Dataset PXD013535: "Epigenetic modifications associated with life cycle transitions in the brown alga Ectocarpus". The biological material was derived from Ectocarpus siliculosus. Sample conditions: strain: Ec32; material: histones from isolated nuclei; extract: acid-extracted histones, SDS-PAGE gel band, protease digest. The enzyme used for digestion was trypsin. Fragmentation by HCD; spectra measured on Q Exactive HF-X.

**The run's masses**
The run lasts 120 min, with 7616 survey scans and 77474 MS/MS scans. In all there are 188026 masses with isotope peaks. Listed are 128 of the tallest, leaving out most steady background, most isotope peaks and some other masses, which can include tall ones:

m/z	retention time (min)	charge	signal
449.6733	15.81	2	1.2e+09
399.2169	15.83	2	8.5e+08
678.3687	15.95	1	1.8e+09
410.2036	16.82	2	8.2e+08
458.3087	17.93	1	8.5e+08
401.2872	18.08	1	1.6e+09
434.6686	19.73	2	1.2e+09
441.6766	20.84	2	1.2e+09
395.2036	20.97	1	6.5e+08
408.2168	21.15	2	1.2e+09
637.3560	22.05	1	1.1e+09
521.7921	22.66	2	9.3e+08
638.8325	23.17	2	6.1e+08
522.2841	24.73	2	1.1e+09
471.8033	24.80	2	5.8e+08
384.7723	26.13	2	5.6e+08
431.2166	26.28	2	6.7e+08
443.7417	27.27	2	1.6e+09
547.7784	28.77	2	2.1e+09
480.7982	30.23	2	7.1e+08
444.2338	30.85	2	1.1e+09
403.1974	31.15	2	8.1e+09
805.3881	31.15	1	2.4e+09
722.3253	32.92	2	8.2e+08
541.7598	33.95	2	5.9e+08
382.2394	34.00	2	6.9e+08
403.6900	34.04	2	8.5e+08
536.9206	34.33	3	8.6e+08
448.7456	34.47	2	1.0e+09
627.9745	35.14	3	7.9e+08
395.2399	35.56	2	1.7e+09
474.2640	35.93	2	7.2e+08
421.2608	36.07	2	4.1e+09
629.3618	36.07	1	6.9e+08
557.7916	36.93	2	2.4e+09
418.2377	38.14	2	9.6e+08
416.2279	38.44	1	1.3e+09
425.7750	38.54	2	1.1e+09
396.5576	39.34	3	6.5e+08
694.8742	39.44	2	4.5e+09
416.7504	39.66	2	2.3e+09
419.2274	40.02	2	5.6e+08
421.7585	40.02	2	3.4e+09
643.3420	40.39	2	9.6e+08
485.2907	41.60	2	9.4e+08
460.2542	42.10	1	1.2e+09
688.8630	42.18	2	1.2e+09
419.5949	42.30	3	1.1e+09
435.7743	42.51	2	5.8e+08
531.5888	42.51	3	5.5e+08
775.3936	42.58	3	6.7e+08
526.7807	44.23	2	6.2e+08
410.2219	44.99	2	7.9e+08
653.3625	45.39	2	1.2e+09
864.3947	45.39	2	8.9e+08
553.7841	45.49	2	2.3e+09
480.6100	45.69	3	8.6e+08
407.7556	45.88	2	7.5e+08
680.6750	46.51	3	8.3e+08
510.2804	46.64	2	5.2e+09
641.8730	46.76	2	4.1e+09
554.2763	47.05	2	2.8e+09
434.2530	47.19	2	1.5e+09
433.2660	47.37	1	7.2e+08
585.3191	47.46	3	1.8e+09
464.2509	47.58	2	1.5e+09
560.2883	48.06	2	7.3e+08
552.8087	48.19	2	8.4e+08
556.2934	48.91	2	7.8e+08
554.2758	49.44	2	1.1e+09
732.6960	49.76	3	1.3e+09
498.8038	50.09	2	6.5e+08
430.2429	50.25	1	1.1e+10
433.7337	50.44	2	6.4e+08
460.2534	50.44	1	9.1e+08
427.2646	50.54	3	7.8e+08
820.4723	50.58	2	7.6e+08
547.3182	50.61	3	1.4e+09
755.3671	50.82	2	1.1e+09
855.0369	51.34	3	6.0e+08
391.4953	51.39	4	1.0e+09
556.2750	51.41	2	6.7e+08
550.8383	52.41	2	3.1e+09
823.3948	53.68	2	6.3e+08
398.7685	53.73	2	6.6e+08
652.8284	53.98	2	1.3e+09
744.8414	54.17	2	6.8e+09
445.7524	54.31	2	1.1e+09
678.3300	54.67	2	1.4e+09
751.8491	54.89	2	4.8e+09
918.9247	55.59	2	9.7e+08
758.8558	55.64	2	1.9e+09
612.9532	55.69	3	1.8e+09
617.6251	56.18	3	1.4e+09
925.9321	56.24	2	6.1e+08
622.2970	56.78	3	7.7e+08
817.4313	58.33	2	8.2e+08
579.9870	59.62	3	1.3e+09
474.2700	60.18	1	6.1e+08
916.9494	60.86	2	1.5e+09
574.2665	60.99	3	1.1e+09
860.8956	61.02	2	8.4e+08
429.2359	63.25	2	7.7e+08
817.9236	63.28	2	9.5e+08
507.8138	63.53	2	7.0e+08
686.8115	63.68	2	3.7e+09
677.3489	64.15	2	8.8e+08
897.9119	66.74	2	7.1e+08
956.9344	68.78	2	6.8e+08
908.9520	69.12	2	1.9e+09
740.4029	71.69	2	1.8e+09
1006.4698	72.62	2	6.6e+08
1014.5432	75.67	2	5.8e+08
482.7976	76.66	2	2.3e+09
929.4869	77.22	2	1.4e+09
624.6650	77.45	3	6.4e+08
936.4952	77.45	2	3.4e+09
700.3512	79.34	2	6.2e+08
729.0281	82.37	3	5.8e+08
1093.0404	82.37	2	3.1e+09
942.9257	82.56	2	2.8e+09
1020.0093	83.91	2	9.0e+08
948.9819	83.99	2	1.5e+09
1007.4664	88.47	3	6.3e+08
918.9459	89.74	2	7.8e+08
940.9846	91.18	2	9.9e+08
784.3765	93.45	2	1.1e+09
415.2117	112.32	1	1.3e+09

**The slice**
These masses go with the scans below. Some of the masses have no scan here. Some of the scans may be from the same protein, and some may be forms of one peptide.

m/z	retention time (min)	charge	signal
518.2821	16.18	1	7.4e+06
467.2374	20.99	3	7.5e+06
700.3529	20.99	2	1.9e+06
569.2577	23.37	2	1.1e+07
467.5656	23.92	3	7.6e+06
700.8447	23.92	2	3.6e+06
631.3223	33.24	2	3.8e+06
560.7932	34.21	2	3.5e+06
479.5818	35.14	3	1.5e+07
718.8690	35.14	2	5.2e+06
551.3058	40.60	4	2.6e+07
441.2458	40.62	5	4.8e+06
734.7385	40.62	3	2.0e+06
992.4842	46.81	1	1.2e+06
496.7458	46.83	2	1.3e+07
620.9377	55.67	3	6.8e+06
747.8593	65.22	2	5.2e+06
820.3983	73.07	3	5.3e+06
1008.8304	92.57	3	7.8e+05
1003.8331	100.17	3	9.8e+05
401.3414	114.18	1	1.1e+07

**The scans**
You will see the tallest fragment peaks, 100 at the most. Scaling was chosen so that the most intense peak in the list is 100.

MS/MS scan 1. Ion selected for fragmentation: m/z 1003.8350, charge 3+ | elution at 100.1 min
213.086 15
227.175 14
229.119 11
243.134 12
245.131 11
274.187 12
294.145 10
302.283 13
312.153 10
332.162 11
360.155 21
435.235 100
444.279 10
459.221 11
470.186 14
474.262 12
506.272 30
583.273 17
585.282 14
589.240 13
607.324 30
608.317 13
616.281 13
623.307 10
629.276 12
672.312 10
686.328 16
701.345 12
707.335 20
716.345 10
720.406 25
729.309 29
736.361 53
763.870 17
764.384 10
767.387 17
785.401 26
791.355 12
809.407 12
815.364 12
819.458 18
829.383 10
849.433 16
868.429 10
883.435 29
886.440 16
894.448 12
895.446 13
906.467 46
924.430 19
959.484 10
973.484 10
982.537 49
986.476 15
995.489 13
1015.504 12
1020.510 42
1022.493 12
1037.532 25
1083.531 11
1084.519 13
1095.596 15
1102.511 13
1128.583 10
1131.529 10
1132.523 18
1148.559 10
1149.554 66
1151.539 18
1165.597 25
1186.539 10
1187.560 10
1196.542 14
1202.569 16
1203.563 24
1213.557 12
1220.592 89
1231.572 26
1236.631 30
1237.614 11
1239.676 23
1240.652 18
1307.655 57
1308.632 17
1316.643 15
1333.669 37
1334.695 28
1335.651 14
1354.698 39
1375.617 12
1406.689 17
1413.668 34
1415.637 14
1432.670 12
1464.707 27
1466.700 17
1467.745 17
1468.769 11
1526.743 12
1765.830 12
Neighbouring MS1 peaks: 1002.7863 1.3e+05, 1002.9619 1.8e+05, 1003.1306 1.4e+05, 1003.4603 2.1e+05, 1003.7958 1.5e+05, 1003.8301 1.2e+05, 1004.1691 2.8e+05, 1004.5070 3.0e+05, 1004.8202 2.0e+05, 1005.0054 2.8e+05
Peaks accounted for: {"y3": 435.235, "y4": 506.272, "y5": 607.324, "y6": 736.361, "y7": 849.433, "y8": 906.467, "y9": 1020.510, "y10": 1149.554, "y11": 1220.592, "y12": 1333.669, "y13": 1464.707, "b2": 227.175, "b5": 585.282, "b6": 686.328, "b7": 785.401, "b8": 886.440, "b9": 973.484, "b10": 1102.511, "b11": 1231.572, "y4-NH3++": 245.131, "y10-H2O": 1131.529, "y10-NH3": 1132.523, "y11-H2O": 1202.569, "y11-NH3": 1203.563, "y12-NH3": 1316.643, "b7-H2O": 767.387, "b8-H2O": 868.429, "b10-H2O": 1084.519, "b11-H2O": 1213.557, "b13-H2O": 1413.668, "b14-H2O": 1526.743, "internal-LD": 229.119, "internal-EL": 243.134, "internal-SLM": 332.162}
Proposed sequence: LLDQDTVTSEELSLMIAENGIETAPYR as its M+1 isotope
Confidence: high, 99%

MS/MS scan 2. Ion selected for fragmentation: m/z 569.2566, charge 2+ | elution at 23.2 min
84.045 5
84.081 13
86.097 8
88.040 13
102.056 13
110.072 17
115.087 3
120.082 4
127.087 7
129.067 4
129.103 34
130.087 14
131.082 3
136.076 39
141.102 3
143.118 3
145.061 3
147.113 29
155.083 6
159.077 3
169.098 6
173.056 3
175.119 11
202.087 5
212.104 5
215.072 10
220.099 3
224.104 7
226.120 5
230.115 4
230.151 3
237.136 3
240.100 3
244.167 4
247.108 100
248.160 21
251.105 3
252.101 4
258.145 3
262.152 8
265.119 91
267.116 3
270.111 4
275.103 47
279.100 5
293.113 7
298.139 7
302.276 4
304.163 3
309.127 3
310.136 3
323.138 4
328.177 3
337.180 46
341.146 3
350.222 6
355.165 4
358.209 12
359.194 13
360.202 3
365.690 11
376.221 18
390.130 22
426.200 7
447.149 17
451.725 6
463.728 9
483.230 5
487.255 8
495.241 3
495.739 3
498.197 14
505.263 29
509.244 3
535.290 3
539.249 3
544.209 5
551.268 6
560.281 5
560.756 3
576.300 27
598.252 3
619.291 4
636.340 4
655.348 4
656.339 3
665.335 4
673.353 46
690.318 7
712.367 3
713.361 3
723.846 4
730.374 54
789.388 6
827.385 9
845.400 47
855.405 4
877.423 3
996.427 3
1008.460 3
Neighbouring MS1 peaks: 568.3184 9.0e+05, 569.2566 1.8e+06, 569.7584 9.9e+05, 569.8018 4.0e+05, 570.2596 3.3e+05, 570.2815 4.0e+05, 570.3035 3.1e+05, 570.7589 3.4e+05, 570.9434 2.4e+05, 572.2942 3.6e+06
Peaks accounted for: {"y1": 147.113, "y2": 248.160, "y3": 376.221, "y4": 505.263, "y5": 576.300, "y6": 673.353, "y6++": 337.180, "y7": 730.374, "y7++": 365.690, "y8": 845.400, "y9": 1008.460, "b2": 293.113, "y1-H2O": 129.103, "y1-NH3": 130.087, "y2-H2O": 230.151, "y3-H2O": 358.209, "y3-NH3": 359.194, "y4-H2O": 487.255, "y6-H2O": 655.348, "y6-H2O++": 328.177, "y7-H2O": 712.367, "y8-H2O": 827.385, "b2-H2O": 275.103, "b3-H2O": 390.130, "b4-H2O": 447.149, "b5-H2O": 544.209, "a1": 102.056, "a2": 265.119, "internal-GP-CO": 127.087, "internal-PA-CO": 141.102, "internal-DG-CO": 145.061, "internal-GP": 155.083, "internal-PA": 169.098, "internal-DG": 173.056, "internal-QT-H2O": 212.104, "internal-GPA": 226.120, "internal-QT": 230.115, "internal-YD-CO": 251.105, "internal-DGP": 270.111, "internal-YD": 279.100, "internal-PAE": 298.139, "internal-DGPA": 341.146, "internal-PAEQ": 426.200, "imm E-H2O": 84.045, "imm K-NH3": 84.081, "imm D": 88.040, "imm Y": 136.076}
Proposed sequence: EYDGPAEQTK
Confidence: high, 99%

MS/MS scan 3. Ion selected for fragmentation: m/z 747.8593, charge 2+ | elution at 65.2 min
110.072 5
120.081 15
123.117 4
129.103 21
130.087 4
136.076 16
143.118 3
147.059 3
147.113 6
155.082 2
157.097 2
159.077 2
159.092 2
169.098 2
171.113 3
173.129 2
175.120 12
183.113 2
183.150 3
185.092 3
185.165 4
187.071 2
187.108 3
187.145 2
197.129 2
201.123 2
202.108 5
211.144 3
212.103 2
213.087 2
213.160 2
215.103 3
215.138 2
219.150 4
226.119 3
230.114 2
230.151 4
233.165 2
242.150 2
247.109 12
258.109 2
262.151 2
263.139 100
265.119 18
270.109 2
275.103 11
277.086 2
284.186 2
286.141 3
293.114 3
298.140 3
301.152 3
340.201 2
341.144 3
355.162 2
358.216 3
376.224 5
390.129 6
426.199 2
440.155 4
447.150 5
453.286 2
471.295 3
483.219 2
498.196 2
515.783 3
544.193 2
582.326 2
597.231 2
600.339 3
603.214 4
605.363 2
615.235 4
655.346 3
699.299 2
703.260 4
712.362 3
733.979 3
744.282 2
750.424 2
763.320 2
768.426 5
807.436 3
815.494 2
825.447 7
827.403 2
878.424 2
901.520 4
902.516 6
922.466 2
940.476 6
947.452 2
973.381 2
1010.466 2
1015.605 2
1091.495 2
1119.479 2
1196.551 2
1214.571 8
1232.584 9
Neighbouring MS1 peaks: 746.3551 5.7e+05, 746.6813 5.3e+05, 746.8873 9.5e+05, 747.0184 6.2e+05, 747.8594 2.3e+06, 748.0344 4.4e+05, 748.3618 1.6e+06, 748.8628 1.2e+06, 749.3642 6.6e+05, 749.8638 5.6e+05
Against scan 2, the neutral mass is about 357.21 Da heavier. Shared peaks include that scan's b2. Shifted by that mass, divided by the ion's charge: scan 2's y2 to 605.363 (y5 here), y6++ to 515.783 (y9++ here).
Peaks accounted for: {"y2": 263.139, "y3": 376.224, "y5": 605.363, "y9++": 515.783, "b2": 293.114, "b11": 1232.584, "y3-H2O": 358.216, "b2-H2O": 275.103, "b3-H2O": 390.129, "b4-H2O": 447.150, "b7-H2O": 744.282, "b11-H2O": 1214.571, "a2": 265.119, "internal-GP": 155.082, "internal-PA": 169.098, "internal-LP-CO": 183.150, "internal-LP": 211.144, "internal-QT-H2O": 212.103, "internal-GPA": 226.119, "internal-QT": 230.114, "internal-TK": 230.151, "internal-EQ": 258.109, "internal-DGP": 270.109, "internal-PAE": 298.140, "internal-DGPA": 341.144, "internal-GPAE": 355.162, "internal-PAEQ": 426.199, "internal-QTKL": 471.295, "internal-PAEQTK": 655.346, "imm F": 120.081, "imm Y": 136.076}
Proposed sequence: EYDGPAEQTKLPF
Confidence: medium, 75%
Other contenders: another sequence or form (very low, 25%)

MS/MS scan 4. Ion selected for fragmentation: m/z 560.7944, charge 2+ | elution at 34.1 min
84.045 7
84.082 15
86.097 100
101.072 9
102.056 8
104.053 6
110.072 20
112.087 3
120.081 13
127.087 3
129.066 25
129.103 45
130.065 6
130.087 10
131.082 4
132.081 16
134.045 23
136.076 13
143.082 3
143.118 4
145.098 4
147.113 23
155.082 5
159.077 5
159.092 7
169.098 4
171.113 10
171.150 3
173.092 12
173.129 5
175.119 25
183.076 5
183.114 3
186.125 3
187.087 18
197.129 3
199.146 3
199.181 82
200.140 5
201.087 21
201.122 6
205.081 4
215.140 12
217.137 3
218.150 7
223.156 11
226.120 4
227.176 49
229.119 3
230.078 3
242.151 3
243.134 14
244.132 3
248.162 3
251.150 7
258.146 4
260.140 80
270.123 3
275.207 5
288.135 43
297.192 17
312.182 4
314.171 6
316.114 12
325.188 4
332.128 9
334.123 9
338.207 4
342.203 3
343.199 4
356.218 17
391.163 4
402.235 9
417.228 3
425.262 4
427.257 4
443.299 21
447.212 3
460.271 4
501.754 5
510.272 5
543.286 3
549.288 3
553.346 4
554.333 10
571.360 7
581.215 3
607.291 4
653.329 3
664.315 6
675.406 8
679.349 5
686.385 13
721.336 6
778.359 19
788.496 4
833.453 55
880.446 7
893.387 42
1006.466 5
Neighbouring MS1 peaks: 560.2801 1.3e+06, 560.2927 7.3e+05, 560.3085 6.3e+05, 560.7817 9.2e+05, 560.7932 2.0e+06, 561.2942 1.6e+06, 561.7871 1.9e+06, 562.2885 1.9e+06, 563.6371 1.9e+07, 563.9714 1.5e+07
Peaks accounted for: {"y1": 147.113, "y2": 275.207, "y4": 443.299, "y5": 571.360, "y6": 686.385, "y7": 833.453, "y7++": 417.228, "y8++": 510.272, "b2": 288.135, "y1-H2O": 129.103, "y1-NH3": 130.087, "y5-NH3": 554.333, "y8-NH3++": 501.754, "b2-H2O": 270.123, "a2": 260.140, "internal-PAK": 297.192, "internal-FDQ": 391.163, "imm Q-NH3": 84.045, "imm K-NH3": 84.082, "imm Q": 101.072, "imm F": 120.081, "imm W": 159.092}
Proposed sequence: TWFDQPAKK
Confidence: high, 99%
Apparently also in the isolation window: IIDGGGGGGGGFR (2+), giving y1 175.119, b2 227.176, b3 342.203, y7 607.291, y8 664.315, y9 721.336, y10 778.359, y11 893.387, y12 1006.466

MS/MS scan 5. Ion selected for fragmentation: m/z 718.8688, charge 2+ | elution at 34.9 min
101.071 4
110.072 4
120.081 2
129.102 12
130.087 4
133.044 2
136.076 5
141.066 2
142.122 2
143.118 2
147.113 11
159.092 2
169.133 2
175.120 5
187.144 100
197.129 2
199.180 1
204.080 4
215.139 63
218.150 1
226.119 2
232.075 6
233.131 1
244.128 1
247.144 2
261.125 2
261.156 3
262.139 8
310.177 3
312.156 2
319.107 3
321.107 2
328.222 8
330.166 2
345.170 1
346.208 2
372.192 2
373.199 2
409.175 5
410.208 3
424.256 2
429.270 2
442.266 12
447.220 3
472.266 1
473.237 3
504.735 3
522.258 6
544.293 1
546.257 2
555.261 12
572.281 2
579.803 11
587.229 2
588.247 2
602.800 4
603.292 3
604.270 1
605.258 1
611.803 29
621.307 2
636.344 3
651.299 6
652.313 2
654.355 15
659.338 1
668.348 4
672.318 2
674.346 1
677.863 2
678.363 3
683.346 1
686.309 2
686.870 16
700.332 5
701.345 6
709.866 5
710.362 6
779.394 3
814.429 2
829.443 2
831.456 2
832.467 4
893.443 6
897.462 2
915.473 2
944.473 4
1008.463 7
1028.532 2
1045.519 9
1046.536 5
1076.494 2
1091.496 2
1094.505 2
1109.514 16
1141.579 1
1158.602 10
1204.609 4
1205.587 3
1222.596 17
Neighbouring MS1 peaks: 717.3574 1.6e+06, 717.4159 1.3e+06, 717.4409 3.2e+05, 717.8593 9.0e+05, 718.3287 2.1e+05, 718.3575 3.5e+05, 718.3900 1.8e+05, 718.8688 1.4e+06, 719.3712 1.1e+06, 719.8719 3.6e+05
Peaks accounted for: {"y1": 147.113, "y2": 262.139, "y3": 409.175, "y4": 522.258, "y5": 651.299, "y6": 779.394, "y7": 893.443, "y7++": 447.220, "y8": 1008.463, "y8++": 504.735, "y9": 1109.514, "y9++": 555.261, "y10": 1222.596, "y10++": 611.803, "y11++": 668.348, "b2": 215.139, "b3": 328.222, "b4": 429.270, "b5": 544.293, "b8": 915.473, "y1-H2O": 129.102, "y1-NH3": 130.087, "y2-H2O": 244.128, "y7-CH4SO": 829.443, "y8-CH4SO": 944.473, "y9-CH4SO": 1045.519, "y9-H2O": 1091.496, "y9-H2O++": 546.257, "y10-CH4SO": 1158.602, "y10-CH4SO++": 579.803, "y10-H2O++": 602.800, "y10-NH3++": 603.292, "y11-CH4SO++": 636.344, "y11-H2O++": 659.338, "b2-H2O": 197.129, "b8-H2O": 897.462, "a2": 187.144, "precursor-CH4SO++": 686.870, "precursor-H2O++": 709.866, "precursor-NH3++": 710.362, "internal-LM[Oxidation]-CO": 233.131, "internal-LM[Oxidation]": 261.125, "internal-LTD-H2O": 312.156, "internal-LTD": 330.166}
Proposed sequence: TILTDNKELM[Oxidation]DK
Confidence: high, 99%

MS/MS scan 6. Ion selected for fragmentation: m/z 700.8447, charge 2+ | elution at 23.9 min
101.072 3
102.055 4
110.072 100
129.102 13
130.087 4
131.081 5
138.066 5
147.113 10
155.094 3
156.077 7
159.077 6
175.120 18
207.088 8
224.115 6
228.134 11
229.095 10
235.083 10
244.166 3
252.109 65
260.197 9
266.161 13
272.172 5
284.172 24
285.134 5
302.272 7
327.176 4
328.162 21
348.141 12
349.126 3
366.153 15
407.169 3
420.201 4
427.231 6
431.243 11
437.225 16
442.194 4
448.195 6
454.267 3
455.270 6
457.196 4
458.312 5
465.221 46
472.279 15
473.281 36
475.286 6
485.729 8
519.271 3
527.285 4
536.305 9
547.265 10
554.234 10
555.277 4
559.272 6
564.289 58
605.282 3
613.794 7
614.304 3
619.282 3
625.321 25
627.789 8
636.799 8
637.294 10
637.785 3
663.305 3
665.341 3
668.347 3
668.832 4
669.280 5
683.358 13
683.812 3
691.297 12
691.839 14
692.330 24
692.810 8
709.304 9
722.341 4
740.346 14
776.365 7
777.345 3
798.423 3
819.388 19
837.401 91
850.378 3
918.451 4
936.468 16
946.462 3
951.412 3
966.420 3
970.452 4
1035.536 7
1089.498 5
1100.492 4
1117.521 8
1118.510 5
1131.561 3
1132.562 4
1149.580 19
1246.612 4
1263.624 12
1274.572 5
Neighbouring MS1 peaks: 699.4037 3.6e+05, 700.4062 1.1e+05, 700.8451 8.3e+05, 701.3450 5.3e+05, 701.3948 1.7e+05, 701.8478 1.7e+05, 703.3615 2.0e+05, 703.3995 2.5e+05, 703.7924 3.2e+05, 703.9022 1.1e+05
Peaks accounted for: {"y1": 147.113, "y2": 284.172, "y3": 431.243, "y5": 625.321, "y6": 740.346, "y7": 837.401, "y8": 936.468, "y9": 1035.536, "y10": 1149.580, "y11": 1263.624, "b2": 252.109, "b3": 366.153, "b4": 465.221, "b5": 564.289, "b7": 776.365, "b9": 970.452, "b9++": 485.729, "b10": 1117.521, "b11++": 627.789, "y1-H2O": 129.102, "y1-NH3": 130.087, "y2-H2O": 266.161, "y10-NH3": 1132.562, "b2-NH3": 235.083, "b3-H2O": 348.141, "b3-NH3": 349.126, "b4-NH3": 448.195, "b5-NH3": 547.265, "b10-NH3": 1100.492, "b11-NH3++": 619.282, "a2": 224.115, "a4": 437.225, "precursor-H2O++": 691.839, "precursor-NH3++": 692.330, "internal-NN": 229.095, "internal-HF": 285.134, "internal-NNV": 328.162, "internal-PN[Deamidated]GH": 407.169, "internal-NNVV": 427.231, "internal-PN[Deamidated]GHF": 554.234, "internal-PN[Deamidated]GHFH": 691.297, "imm H": 110.072}
Proposed sequence: HNNVVPN[Deamidated]GHFHK
Confidence: high, 99%

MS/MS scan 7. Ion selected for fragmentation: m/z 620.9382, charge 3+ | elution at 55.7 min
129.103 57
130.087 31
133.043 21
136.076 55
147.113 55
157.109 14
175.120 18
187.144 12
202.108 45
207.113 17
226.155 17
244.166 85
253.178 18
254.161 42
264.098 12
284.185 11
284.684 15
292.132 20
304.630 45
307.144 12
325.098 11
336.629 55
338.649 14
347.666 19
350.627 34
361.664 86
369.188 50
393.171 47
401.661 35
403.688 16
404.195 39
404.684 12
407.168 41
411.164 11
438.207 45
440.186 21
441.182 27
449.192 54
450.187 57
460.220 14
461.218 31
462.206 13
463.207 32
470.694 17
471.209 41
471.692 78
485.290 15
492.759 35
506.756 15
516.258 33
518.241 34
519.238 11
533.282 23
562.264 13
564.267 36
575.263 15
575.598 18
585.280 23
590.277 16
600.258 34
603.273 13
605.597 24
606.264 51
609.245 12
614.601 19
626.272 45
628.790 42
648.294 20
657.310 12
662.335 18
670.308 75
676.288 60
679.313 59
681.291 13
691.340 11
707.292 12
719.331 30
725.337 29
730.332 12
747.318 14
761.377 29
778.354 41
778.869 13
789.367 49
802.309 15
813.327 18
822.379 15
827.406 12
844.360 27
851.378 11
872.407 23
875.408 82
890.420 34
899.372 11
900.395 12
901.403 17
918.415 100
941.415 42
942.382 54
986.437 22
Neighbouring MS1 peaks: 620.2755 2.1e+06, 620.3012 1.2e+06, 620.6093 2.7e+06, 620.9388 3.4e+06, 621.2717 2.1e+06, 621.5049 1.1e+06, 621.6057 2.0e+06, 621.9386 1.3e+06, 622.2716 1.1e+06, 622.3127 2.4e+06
Peaks accounted for: nothing assigned
Proposed sequence: unassigned

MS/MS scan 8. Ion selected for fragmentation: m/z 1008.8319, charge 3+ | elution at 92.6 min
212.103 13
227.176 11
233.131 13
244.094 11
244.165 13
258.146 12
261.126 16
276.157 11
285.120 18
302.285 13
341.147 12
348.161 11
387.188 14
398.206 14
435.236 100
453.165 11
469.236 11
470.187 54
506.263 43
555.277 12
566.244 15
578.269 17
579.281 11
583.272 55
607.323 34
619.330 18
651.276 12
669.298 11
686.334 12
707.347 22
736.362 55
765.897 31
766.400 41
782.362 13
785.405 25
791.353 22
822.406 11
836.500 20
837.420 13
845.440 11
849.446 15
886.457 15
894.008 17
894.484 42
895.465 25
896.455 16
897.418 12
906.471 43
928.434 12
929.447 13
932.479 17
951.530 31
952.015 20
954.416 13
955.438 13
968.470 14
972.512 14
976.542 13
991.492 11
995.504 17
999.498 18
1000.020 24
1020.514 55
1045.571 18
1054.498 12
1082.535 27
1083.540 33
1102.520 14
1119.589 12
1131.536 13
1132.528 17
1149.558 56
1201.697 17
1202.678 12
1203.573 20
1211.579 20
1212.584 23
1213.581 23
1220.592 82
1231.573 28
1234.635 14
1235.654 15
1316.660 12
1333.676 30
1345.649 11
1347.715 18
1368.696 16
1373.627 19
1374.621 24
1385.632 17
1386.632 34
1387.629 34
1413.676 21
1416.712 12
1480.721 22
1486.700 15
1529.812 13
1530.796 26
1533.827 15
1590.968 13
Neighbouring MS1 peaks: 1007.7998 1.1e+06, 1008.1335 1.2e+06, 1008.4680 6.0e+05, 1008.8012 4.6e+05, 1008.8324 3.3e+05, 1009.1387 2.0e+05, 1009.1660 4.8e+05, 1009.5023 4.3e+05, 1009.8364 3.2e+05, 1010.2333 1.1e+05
Peaks accounted for: {"y3": 435.236, "y5": 607.323, "y6": 736.362, "y7": 849.446, "y8": 906.471, "y9": 1020.514, "y10": 1149.558, "y11": 1220.592, "y12": 1333.676, "y13": 1480.721, "b2": 227.176, "b6": 686.334, "b7": 785.405, "b8": 886.457, "b10": 1102.520, "b11": 1231.573, "y10-H2O": 1131.536, "y10-NH3": 1132.528, "y11-NH3": 1203.573, "y12-NH3": 1316.660, "y13-CH4SO": 1416.712, "b13-H2O": 1413.676, "internal-SLM[Oxidation]": 348.161}
Proposed sequence: LLDQDTVTSEELSLM[Oxidation]IAENGIETAPYR
Confidence: high, 99%

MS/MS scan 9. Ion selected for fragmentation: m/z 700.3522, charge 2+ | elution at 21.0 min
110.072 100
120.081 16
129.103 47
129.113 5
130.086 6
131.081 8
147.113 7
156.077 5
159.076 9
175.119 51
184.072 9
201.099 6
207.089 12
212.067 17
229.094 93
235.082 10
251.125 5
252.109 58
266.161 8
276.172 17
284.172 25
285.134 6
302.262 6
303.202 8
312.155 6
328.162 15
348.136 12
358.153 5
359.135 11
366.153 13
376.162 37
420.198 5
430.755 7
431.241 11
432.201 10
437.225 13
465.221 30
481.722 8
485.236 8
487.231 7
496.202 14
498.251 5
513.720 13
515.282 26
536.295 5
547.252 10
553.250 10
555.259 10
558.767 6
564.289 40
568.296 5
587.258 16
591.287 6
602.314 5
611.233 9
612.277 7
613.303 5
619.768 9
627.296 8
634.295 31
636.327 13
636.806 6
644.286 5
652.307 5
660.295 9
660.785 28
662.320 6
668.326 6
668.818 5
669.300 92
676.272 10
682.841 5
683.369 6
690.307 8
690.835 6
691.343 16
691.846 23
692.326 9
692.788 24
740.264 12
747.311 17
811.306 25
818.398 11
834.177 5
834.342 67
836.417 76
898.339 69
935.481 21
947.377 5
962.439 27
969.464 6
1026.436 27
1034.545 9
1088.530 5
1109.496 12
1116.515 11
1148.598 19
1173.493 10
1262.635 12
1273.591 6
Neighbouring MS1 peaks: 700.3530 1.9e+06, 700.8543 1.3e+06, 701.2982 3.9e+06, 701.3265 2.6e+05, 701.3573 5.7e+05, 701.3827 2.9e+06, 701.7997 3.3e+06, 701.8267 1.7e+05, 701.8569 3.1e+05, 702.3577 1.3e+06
Compared with scan 6, the neutral mass is about 0.98 Da lighter. Shared peaks include that scan's b2, b3, b4, b5, y1, y2 and y3. Moved by the same mass, divided by the ion's charge: that scan's b9 to 969.464, b9++ to 485.236, b11++ to 627.296, y7 to 836.417, y8 to 935.481.
Peaks accounted for: {"y1": 147.113, "y2": 284.172, "y3": 431.241, "y4": 568.296, "y7": 836.417, "y8": 935.481, "y9": 1034.545, "y10": 1148.598, "y11": 1262.635, "b2": 252.109, "b3": 366.153, "b4": 465.221, "b5": 564.289, "b9": 969.464, "b9++": 485.236, "b10++": 558.767, "b11++": 627.296, "y1-H2O": 129.103, "y1-NH3": 130.086, "y2-H2O": 266.161, "b2-NH3": 235.082, "a4": 437.225, "a5": 536.295, "precursor-H2O++": 691.343, "precursor-NH3++": 691.846, "internal-NNV": 328.162, "internal-PNGHF": 553.250, "internal-PNGHFH": 690.307, "imm H": 110.072, "imm F": 120.081}
Proposed sequence: HNNVVPNGHFHK
Confidence: high, 99%

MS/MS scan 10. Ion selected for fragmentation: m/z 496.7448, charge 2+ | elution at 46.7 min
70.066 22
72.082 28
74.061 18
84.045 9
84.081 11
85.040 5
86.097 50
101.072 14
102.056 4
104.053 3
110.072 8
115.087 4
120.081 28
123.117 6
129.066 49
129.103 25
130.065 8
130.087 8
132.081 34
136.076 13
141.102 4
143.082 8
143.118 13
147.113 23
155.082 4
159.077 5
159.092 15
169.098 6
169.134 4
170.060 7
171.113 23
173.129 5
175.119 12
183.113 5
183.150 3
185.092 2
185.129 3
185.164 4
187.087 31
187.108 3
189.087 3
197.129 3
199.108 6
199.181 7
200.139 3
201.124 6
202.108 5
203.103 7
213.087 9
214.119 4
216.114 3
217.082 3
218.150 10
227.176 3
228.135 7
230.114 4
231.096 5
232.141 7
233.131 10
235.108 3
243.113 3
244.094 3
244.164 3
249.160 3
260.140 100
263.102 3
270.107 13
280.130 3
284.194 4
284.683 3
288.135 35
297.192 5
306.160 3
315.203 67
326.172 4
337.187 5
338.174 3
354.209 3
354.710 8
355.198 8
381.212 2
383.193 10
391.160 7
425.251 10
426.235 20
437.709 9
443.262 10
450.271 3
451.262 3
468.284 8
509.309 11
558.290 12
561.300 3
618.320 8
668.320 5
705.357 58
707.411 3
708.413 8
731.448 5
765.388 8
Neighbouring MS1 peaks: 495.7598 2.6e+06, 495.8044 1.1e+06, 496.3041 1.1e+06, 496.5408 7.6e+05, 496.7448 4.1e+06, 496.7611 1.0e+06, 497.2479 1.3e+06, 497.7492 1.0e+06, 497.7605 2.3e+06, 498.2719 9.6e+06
Compared with scan 4, this peptide measures about 128.10 Da lighter. Recurring here: scan 4's b2 and y1. Shifted by that mass: that scan's y4 to 315.203 (y3 here), y5 to 443.262 (y4 here), y6 to 558.290 (y5 here), y7 to 705.357 (y6 here).
Peaks accounted for: {"y1": 147.113, "y2": 218.150, "y3": 315.203, "y4": 443.262, "y5": 558.290, "y6": 705.357, "b2": 288.135, "y1-H2O": 129.103, "y1-NH3": 130.087, "y2-H2O": 200.139, "y2-NH3": 201.124, "y3-H2O": 297.192, "y4-H2O": 425.251, "y4-NH3": 426.235, "y7-NH3++": 437.709, "a1": 74.061, "a2": 260.140, "internal-FDQ": 391.160, "imm P": 70.066, "imm Q-NH3": 84.045, "imm K-NH3": 84.081, "imm Q": 101.072, "imm F": 120.081, "imm W": 159.092}
Proposed sequence: TWFDQPAK
Confidence: high, 99%
Apparently also in the isolation window: GAVFGTIDGR (2+), giving b2 129.066, y1 175.119, b3 228.135, y2 232.141, y5 561.300, y6 618.320, y7 765.388

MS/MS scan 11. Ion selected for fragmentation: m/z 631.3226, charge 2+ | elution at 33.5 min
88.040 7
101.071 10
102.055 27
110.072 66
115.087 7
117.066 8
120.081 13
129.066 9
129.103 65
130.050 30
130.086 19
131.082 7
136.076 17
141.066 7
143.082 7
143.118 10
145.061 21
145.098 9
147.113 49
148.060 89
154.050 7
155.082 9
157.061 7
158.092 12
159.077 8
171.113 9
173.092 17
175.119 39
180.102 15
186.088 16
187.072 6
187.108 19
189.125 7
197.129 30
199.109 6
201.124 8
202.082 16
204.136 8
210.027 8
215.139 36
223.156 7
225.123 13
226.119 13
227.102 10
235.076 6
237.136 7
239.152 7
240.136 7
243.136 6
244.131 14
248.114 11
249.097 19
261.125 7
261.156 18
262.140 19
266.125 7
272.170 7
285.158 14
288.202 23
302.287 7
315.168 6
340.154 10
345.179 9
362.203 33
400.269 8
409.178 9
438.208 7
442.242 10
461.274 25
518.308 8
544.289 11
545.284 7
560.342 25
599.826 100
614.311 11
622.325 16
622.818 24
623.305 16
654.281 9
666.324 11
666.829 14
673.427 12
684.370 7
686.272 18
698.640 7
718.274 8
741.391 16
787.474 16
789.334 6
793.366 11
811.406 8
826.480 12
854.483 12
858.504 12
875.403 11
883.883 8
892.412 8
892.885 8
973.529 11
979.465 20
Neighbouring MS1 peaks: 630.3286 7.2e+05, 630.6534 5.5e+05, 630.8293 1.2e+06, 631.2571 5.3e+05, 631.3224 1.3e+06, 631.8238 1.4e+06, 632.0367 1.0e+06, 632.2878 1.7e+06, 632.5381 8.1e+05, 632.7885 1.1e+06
Peaks accounted for: {"y1": 147.113, "y2": 204.136, "y3": 261.156, "y4": 362.203, "y5": 461.274, "y6": 560.342, "y7": 673.427, "y8": 787.474, "y9": 858.504, "y10": 973.529, "b2": 145.061, "b3": 202.082, "y1-H2O": 129.103, "y1-NH3": 130.086, "y2-NH3": 187.108, "y3-NH3": 244.131, "y4-NH3": 345.179, "a2": 117.066, "precursor-H2O++": 622.325, "precursor-NH3++": 622.818, "internal-VTGG": 315.168, "imm D": 88.040}
Proposed sequence: SGGSDANIVVTGGK
Confidence: high, 99%

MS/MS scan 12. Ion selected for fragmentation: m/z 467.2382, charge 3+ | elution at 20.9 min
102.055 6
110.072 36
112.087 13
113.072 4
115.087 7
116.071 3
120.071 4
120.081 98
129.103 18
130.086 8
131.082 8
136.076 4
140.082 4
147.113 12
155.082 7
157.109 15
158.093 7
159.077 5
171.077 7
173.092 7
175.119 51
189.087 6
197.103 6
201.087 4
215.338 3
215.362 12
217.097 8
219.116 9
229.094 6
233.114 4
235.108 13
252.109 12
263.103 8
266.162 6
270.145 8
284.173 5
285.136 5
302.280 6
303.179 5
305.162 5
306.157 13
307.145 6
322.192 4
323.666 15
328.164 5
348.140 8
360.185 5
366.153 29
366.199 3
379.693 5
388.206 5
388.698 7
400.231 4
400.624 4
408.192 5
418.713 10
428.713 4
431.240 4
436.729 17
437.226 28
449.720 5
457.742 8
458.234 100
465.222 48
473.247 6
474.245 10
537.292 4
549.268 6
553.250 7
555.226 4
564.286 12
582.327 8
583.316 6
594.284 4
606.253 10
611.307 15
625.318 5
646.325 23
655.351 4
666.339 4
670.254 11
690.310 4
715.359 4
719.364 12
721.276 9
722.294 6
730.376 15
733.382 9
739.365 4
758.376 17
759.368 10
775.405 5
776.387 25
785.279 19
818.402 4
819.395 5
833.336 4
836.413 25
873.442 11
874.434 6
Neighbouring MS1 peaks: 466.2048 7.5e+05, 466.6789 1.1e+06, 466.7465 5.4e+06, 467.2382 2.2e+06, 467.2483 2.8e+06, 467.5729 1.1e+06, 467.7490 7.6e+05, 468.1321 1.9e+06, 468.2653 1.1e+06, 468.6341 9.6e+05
Same neutral mass as scan 9, in a different charge state and at about the same time. The peaks in common include scan 9's b2, b3, b4, b5, y1, y2, y3 and y7.
Peaks accounted for: {"y1": 147.113, "y2": 284.173, "y3": 431.240, "y5": 625.318, "y6": 739.365, "y7": 836.413, "y7++": 418.713, "b2": 252.109, "b3": 366.153, "b4": 465.222, "b4++": 233.114, "b5": 564.286, "y1-H2O": 129.103, "y1-NH3": 130.086, "y2-H2O": 266.162, "y7-NH3": 819.395, "b3-H2O": 348.140, "b8-NH3++": 408.192, "a4": 437.226, "internal-NNV": 328.164, "internal-PNGHF": 553.250, "internal-PNGHFH": 690.310, "imm H": 110.072, "imm F": 120.081}
Proposed sequence: HNNVVPNGHFHK
Confidence: high, 99%
Apparently also in the isolation window: RGPYHFR (2+), giving y1 175.119, b4 474.245, b5 611.307, y5 719.364, b6 758.376, y6 776.387

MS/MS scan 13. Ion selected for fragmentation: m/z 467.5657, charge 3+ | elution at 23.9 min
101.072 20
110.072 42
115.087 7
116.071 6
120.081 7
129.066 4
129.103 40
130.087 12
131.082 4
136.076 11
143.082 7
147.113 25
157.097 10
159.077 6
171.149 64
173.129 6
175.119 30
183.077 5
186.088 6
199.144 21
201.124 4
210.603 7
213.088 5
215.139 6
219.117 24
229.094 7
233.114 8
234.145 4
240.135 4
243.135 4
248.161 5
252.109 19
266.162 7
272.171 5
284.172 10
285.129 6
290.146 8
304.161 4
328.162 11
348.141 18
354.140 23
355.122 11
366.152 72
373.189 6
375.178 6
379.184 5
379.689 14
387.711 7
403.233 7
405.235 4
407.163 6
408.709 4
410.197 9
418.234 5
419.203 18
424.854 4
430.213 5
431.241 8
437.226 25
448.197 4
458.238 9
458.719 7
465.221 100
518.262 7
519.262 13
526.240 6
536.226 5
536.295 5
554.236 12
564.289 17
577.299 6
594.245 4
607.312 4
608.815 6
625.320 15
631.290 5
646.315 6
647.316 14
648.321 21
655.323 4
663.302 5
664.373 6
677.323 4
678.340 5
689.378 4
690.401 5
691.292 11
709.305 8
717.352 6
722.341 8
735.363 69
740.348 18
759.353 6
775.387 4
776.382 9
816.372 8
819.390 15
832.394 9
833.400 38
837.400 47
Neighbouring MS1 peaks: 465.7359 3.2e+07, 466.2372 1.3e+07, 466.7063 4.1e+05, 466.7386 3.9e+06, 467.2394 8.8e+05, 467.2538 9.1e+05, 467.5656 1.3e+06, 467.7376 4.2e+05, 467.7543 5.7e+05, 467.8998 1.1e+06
Same neutral mass as scan 6, at another charge and at about the same time. Recurring here: scan 6's b4, b5, y1, y2, y3, y5, y6 and y7.
Peaks accounted for: {"y1": 147.113, "y2": 284.172, "y3": 431.241, "y5": 625.320, "y6": 740.348, "y7": 837.400, "y7++": 419.203, "b2": 252.109, "b3": 366.152, "b4": 465.221, "b4++": 233.114, "b5": 564.289, "y1-H2O": 129.103, "y1-NH3": 130.087, "y2-H2O": 266.162, "b3-H2O": 348.141, "b4-NH3": 448.197, "a4": 437.226, "a5": 536.295, "internal-VV-CO": 171.149, "internal-VV": 199.144, "internal-PN[Deamidated]": 213.088, "internal-NN": 229.094, "internal-NNV": 328.162, "internal-PN[Deamidated]GHF": 554.236, "internal-PN[Deamidated]GHFH": 691.292, "imm H": 110.072, "imm F": 120.081}
Proposed sequence: HNNVVPN[Deamidated]GHFHK
Confidence: high, 99%

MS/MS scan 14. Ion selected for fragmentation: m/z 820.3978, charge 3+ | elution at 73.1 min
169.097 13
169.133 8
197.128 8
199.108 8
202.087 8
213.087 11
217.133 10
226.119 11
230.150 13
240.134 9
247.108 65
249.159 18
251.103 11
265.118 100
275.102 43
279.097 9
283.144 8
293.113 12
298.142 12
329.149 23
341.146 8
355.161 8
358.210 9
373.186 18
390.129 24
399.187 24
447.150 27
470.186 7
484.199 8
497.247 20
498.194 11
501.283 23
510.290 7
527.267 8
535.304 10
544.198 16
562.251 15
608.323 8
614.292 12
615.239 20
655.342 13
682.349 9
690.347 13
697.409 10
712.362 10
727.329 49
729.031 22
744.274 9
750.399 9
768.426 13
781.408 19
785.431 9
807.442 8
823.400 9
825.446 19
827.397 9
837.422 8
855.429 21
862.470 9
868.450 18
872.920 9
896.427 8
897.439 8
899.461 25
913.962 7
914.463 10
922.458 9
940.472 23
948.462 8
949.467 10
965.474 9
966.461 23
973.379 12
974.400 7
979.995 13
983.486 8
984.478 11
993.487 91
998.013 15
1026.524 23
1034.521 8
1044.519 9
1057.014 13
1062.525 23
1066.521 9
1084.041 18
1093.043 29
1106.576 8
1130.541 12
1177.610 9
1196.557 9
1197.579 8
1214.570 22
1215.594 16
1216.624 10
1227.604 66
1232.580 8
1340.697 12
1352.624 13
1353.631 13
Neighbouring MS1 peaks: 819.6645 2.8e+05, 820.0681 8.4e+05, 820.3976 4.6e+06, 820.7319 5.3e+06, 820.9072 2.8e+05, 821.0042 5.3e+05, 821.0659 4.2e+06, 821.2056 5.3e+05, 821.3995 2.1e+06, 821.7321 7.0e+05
Against scan 2, the neutral mass is about 1321.67 Da heavier. Shared peaks include that scan's b2. Moved by the same mass, divided by the ion's charge: that scan's y6++ to 998.013 (y17++ here), y7++ to 1026.524 (y18++ here).
Peaks accounted for: {"y2": 329.149, "y6": 727.329, "y7": 855.429, "y8": 983.486, "y9": 1130.541, "y10": 1227.604, "y11": 1340.697, "y15++": 913.962, "y17++": 998.013, "y18++": 1026.524, "y19++": 1084.041, "b2": 293.113, "b11": 1232.580, "y7-H2O": 837.422, "y8-H2O": 965.474, "y8-NH3": 966.461, "y16-H2O++": 940.472, "b2-H2O": 275.102, "b3-H2O": 390.129, "b4-H2O": 447.150, "b5-H2O": 544.198, "b6-H2O": 615.239, "b7-H2O": 744.274, "b9-H2O": 973.379, "b11-H2O": 1214.570, "b19-H2O++": 1057.014, "a2": 265.118, "internal-GPA": 226.119, "internal-PAE": 298.142, "internal-DGPA": 341.146, "internal-GPAE": 355.161, "internal-QTK": 358.210, "internal-PFQ": 373.186, "internal-PVSD": 399.187, "internal-PFQK": 501.283, "internal-PVSDY": 562.251, "internal-PAEQTK": 655.342, "y15++ M+1": 914.463}
Proposed sequence: EYDGPAEQTKLPFQKPVSDYF
Confidence: high, 99%

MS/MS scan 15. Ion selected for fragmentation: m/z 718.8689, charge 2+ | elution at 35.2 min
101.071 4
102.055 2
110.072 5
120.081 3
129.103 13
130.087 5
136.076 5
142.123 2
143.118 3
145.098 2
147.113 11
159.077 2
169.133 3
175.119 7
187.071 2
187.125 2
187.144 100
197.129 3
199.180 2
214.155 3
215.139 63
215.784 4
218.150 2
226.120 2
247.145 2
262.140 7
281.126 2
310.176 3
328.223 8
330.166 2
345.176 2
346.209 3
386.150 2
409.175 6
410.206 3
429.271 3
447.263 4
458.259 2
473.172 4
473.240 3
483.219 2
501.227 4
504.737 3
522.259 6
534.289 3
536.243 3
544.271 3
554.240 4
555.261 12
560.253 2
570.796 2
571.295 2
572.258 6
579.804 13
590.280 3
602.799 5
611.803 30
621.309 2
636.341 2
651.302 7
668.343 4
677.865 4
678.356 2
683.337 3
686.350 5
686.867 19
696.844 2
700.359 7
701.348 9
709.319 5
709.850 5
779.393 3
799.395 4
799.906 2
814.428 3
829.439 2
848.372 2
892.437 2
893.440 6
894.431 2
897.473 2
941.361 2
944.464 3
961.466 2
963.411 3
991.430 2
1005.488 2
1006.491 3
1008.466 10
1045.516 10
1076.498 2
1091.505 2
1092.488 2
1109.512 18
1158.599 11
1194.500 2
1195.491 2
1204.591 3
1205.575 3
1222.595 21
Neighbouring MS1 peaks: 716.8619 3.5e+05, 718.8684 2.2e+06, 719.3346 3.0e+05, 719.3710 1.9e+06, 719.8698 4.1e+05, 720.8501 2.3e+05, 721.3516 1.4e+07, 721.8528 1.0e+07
The same precursor as scan 5 and at about the same time. Shared peaks include that scan's y7, y8, y8++, y9, y9++, y10, y10++ and y11++.
Peaks accounted for: {"y1": 147.113, "y2": 262.140, "y3": 409.175, "y4": 522.259, "y5": 651.302, "y6": 779.393, "y7": 893.440, "y8": 1008.466, "y8++": 504.737, "y9": 1109.512, "y9++": 555.261, "y10": 1222.595, "y10++": 611.803, "y11++": 668.343, "b2": 215.139, "b3": 328.223, "b4": 429.271, "y1-H2O": 129.103, "y1-NH3": 130.087, "y3-CH4SO": 345.176, "y4-CH4SO": 458.259, "y7-CH4SO": 829.439, "y8-CH4SO": 944.464, "y9-CH4SO": 1045.516, "y9-H2O": 1091.505, "y9-NH3": 1092.488, "y10-CH4SO": 1158.599, "y10-H2O": 1204.591, "y10-NH3": 1205.575, "y10-CH4SO++": 579.804, "y10-H2O++": 602.799, "y11-CH4SO++": 636.341, "b2-H2O": 197.129, "b8-H2O": 897.473, "a2": 187.144, "precursor-CH4SO++": 686.867, "internal-LTD": 330.166, "imm E": 102.055}
Proposed sequence: TILTDNKELM[Oxidation]DK
Confidence: high, 99%

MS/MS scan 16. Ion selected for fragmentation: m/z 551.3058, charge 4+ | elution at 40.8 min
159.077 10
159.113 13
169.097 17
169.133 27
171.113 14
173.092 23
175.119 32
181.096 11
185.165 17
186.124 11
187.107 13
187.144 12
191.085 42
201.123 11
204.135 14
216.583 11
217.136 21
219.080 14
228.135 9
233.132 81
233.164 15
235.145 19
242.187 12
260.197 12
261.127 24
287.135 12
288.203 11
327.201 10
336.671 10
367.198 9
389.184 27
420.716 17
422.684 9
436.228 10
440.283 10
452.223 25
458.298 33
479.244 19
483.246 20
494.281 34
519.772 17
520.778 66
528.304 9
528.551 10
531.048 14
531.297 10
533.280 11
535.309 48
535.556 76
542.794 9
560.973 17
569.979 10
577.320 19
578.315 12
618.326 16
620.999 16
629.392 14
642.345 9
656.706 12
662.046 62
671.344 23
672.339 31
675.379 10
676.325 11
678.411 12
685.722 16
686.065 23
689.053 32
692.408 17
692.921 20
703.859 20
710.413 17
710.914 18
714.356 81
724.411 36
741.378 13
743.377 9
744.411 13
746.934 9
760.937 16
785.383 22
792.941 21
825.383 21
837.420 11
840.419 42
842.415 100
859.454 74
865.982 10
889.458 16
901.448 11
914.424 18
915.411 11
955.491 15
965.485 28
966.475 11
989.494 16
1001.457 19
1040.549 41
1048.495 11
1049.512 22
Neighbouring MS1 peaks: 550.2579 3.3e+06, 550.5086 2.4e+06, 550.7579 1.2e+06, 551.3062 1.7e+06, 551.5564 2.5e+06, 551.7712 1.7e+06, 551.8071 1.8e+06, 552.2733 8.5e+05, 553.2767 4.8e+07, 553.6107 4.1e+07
Peaks accounted for: {"y2": 260.197, "y4": 458.298, "y5": 618.326, "y15++": 865.982, "y17+++": 662.046, "y18+++": 685.722, "b2": 219.080, "b13++": 724.411, "b14++": 792.941, "y2-H2O": 242.187, "y4-H2O": 440.283, "y7-NH3": 837.420, "a2": 191.085}
Proposed sequence: M[Oxidation]APRPTQLLRPAVHC[Carbamidomethyl]PTIK
Confidence: fairly high, 90%
Apparently also in the isolation window: M[Oxidation]LQYVNYR (2+), giving y1 175.119, b2 261.127, b3 389.184, y3 452.223, y5 714.356, y6 842.415, y7 955.491

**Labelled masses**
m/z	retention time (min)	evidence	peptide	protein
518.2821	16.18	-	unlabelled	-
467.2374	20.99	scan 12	HNNVVPNGHFHK	60S ribosomal protein L13 (D7G7K6)
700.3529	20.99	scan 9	HNNVVPNGHFHK	60S ribosomal protein L13 (D7G7K6)
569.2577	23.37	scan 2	EYDGPAEQTK	FTSH
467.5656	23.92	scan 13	HNNVVPN[Deamidated]GHFHK	60S ribosomal protein L13 (D7G7K6)
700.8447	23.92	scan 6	HNNVVPN[Deamidated]GHFHK	60S ribosomal protein L13 (D7G7K6)
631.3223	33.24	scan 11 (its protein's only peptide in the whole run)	SGGSDANIVVTGGK	20S proteasome alpha subunit G (D8LGM2) (rests on one peptide)
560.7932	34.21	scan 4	TWFDQPAKK	60S ribosomal protein L13 (D7G7K6)
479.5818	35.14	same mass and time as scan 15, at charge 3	TILTDNKELM[Oxidation]DK	FTSH
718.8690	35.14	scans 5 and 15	TILTDNKELM[Oxidation]DK	FTSH
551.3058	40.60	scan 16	M[Oxidation]APRPTQLLRPAVHC[Carbamidomethyl]PTIK	60S ribosomal protein L13 (D7G7K6)
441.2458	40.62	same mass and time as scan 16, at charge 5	M[Oxidation]APRPTQLLRPAVHC[Carbamidomethyl]PTIK	60S ribosomal protein L13 (D7G7K6)
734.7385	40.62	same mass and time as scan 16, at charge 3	M[Oxidation]APRPTQLLRPAVHC[Carbamidomethyl]PTIK	60S ribosomal protein L13 (D7G7K6)
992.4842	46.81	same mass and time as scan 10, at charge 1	TWFDQPAK	60S ribosomal protein L13 (D7G7K6)
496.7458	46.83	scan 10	TWFDQPAK	60S ribosomal protein L13 (D7G7K6)
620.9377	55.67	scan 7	unlabelled	-
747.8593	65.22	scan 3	EYDGPAEQTKLPF (uncertain)	FTSH, if the peptide is right
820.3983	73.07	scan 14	EYDGPAEQTKLPFQKPVSDYF	FTSH
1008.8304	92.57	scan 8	LLDQDTVTSEELSLM[Oxidation]IAENGIETAPYR	FTSH
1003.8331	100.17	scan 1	LLDQDTVTSEELSLMIAENGIETAPYR as its M+1 isotope	FTSH
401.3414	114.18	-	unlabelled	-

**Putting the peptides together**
- Scans 1, 2, 5, 8, 14 and 15: 4 peptides of FtsH protease (FTSH, D8LBE1). These scans cover residues 675-686 and 691-738 of its 738 residues. Scan 3 may belong here too.
- Scans 4, 6, 9, 10, 12, 13 and 16: 4 peptides of 60S ribosomal protein L13 (Esi_0084_0036, D7G7K6). These scans cover residues 4-15, 23-31 and 45-63 of its 204 residues.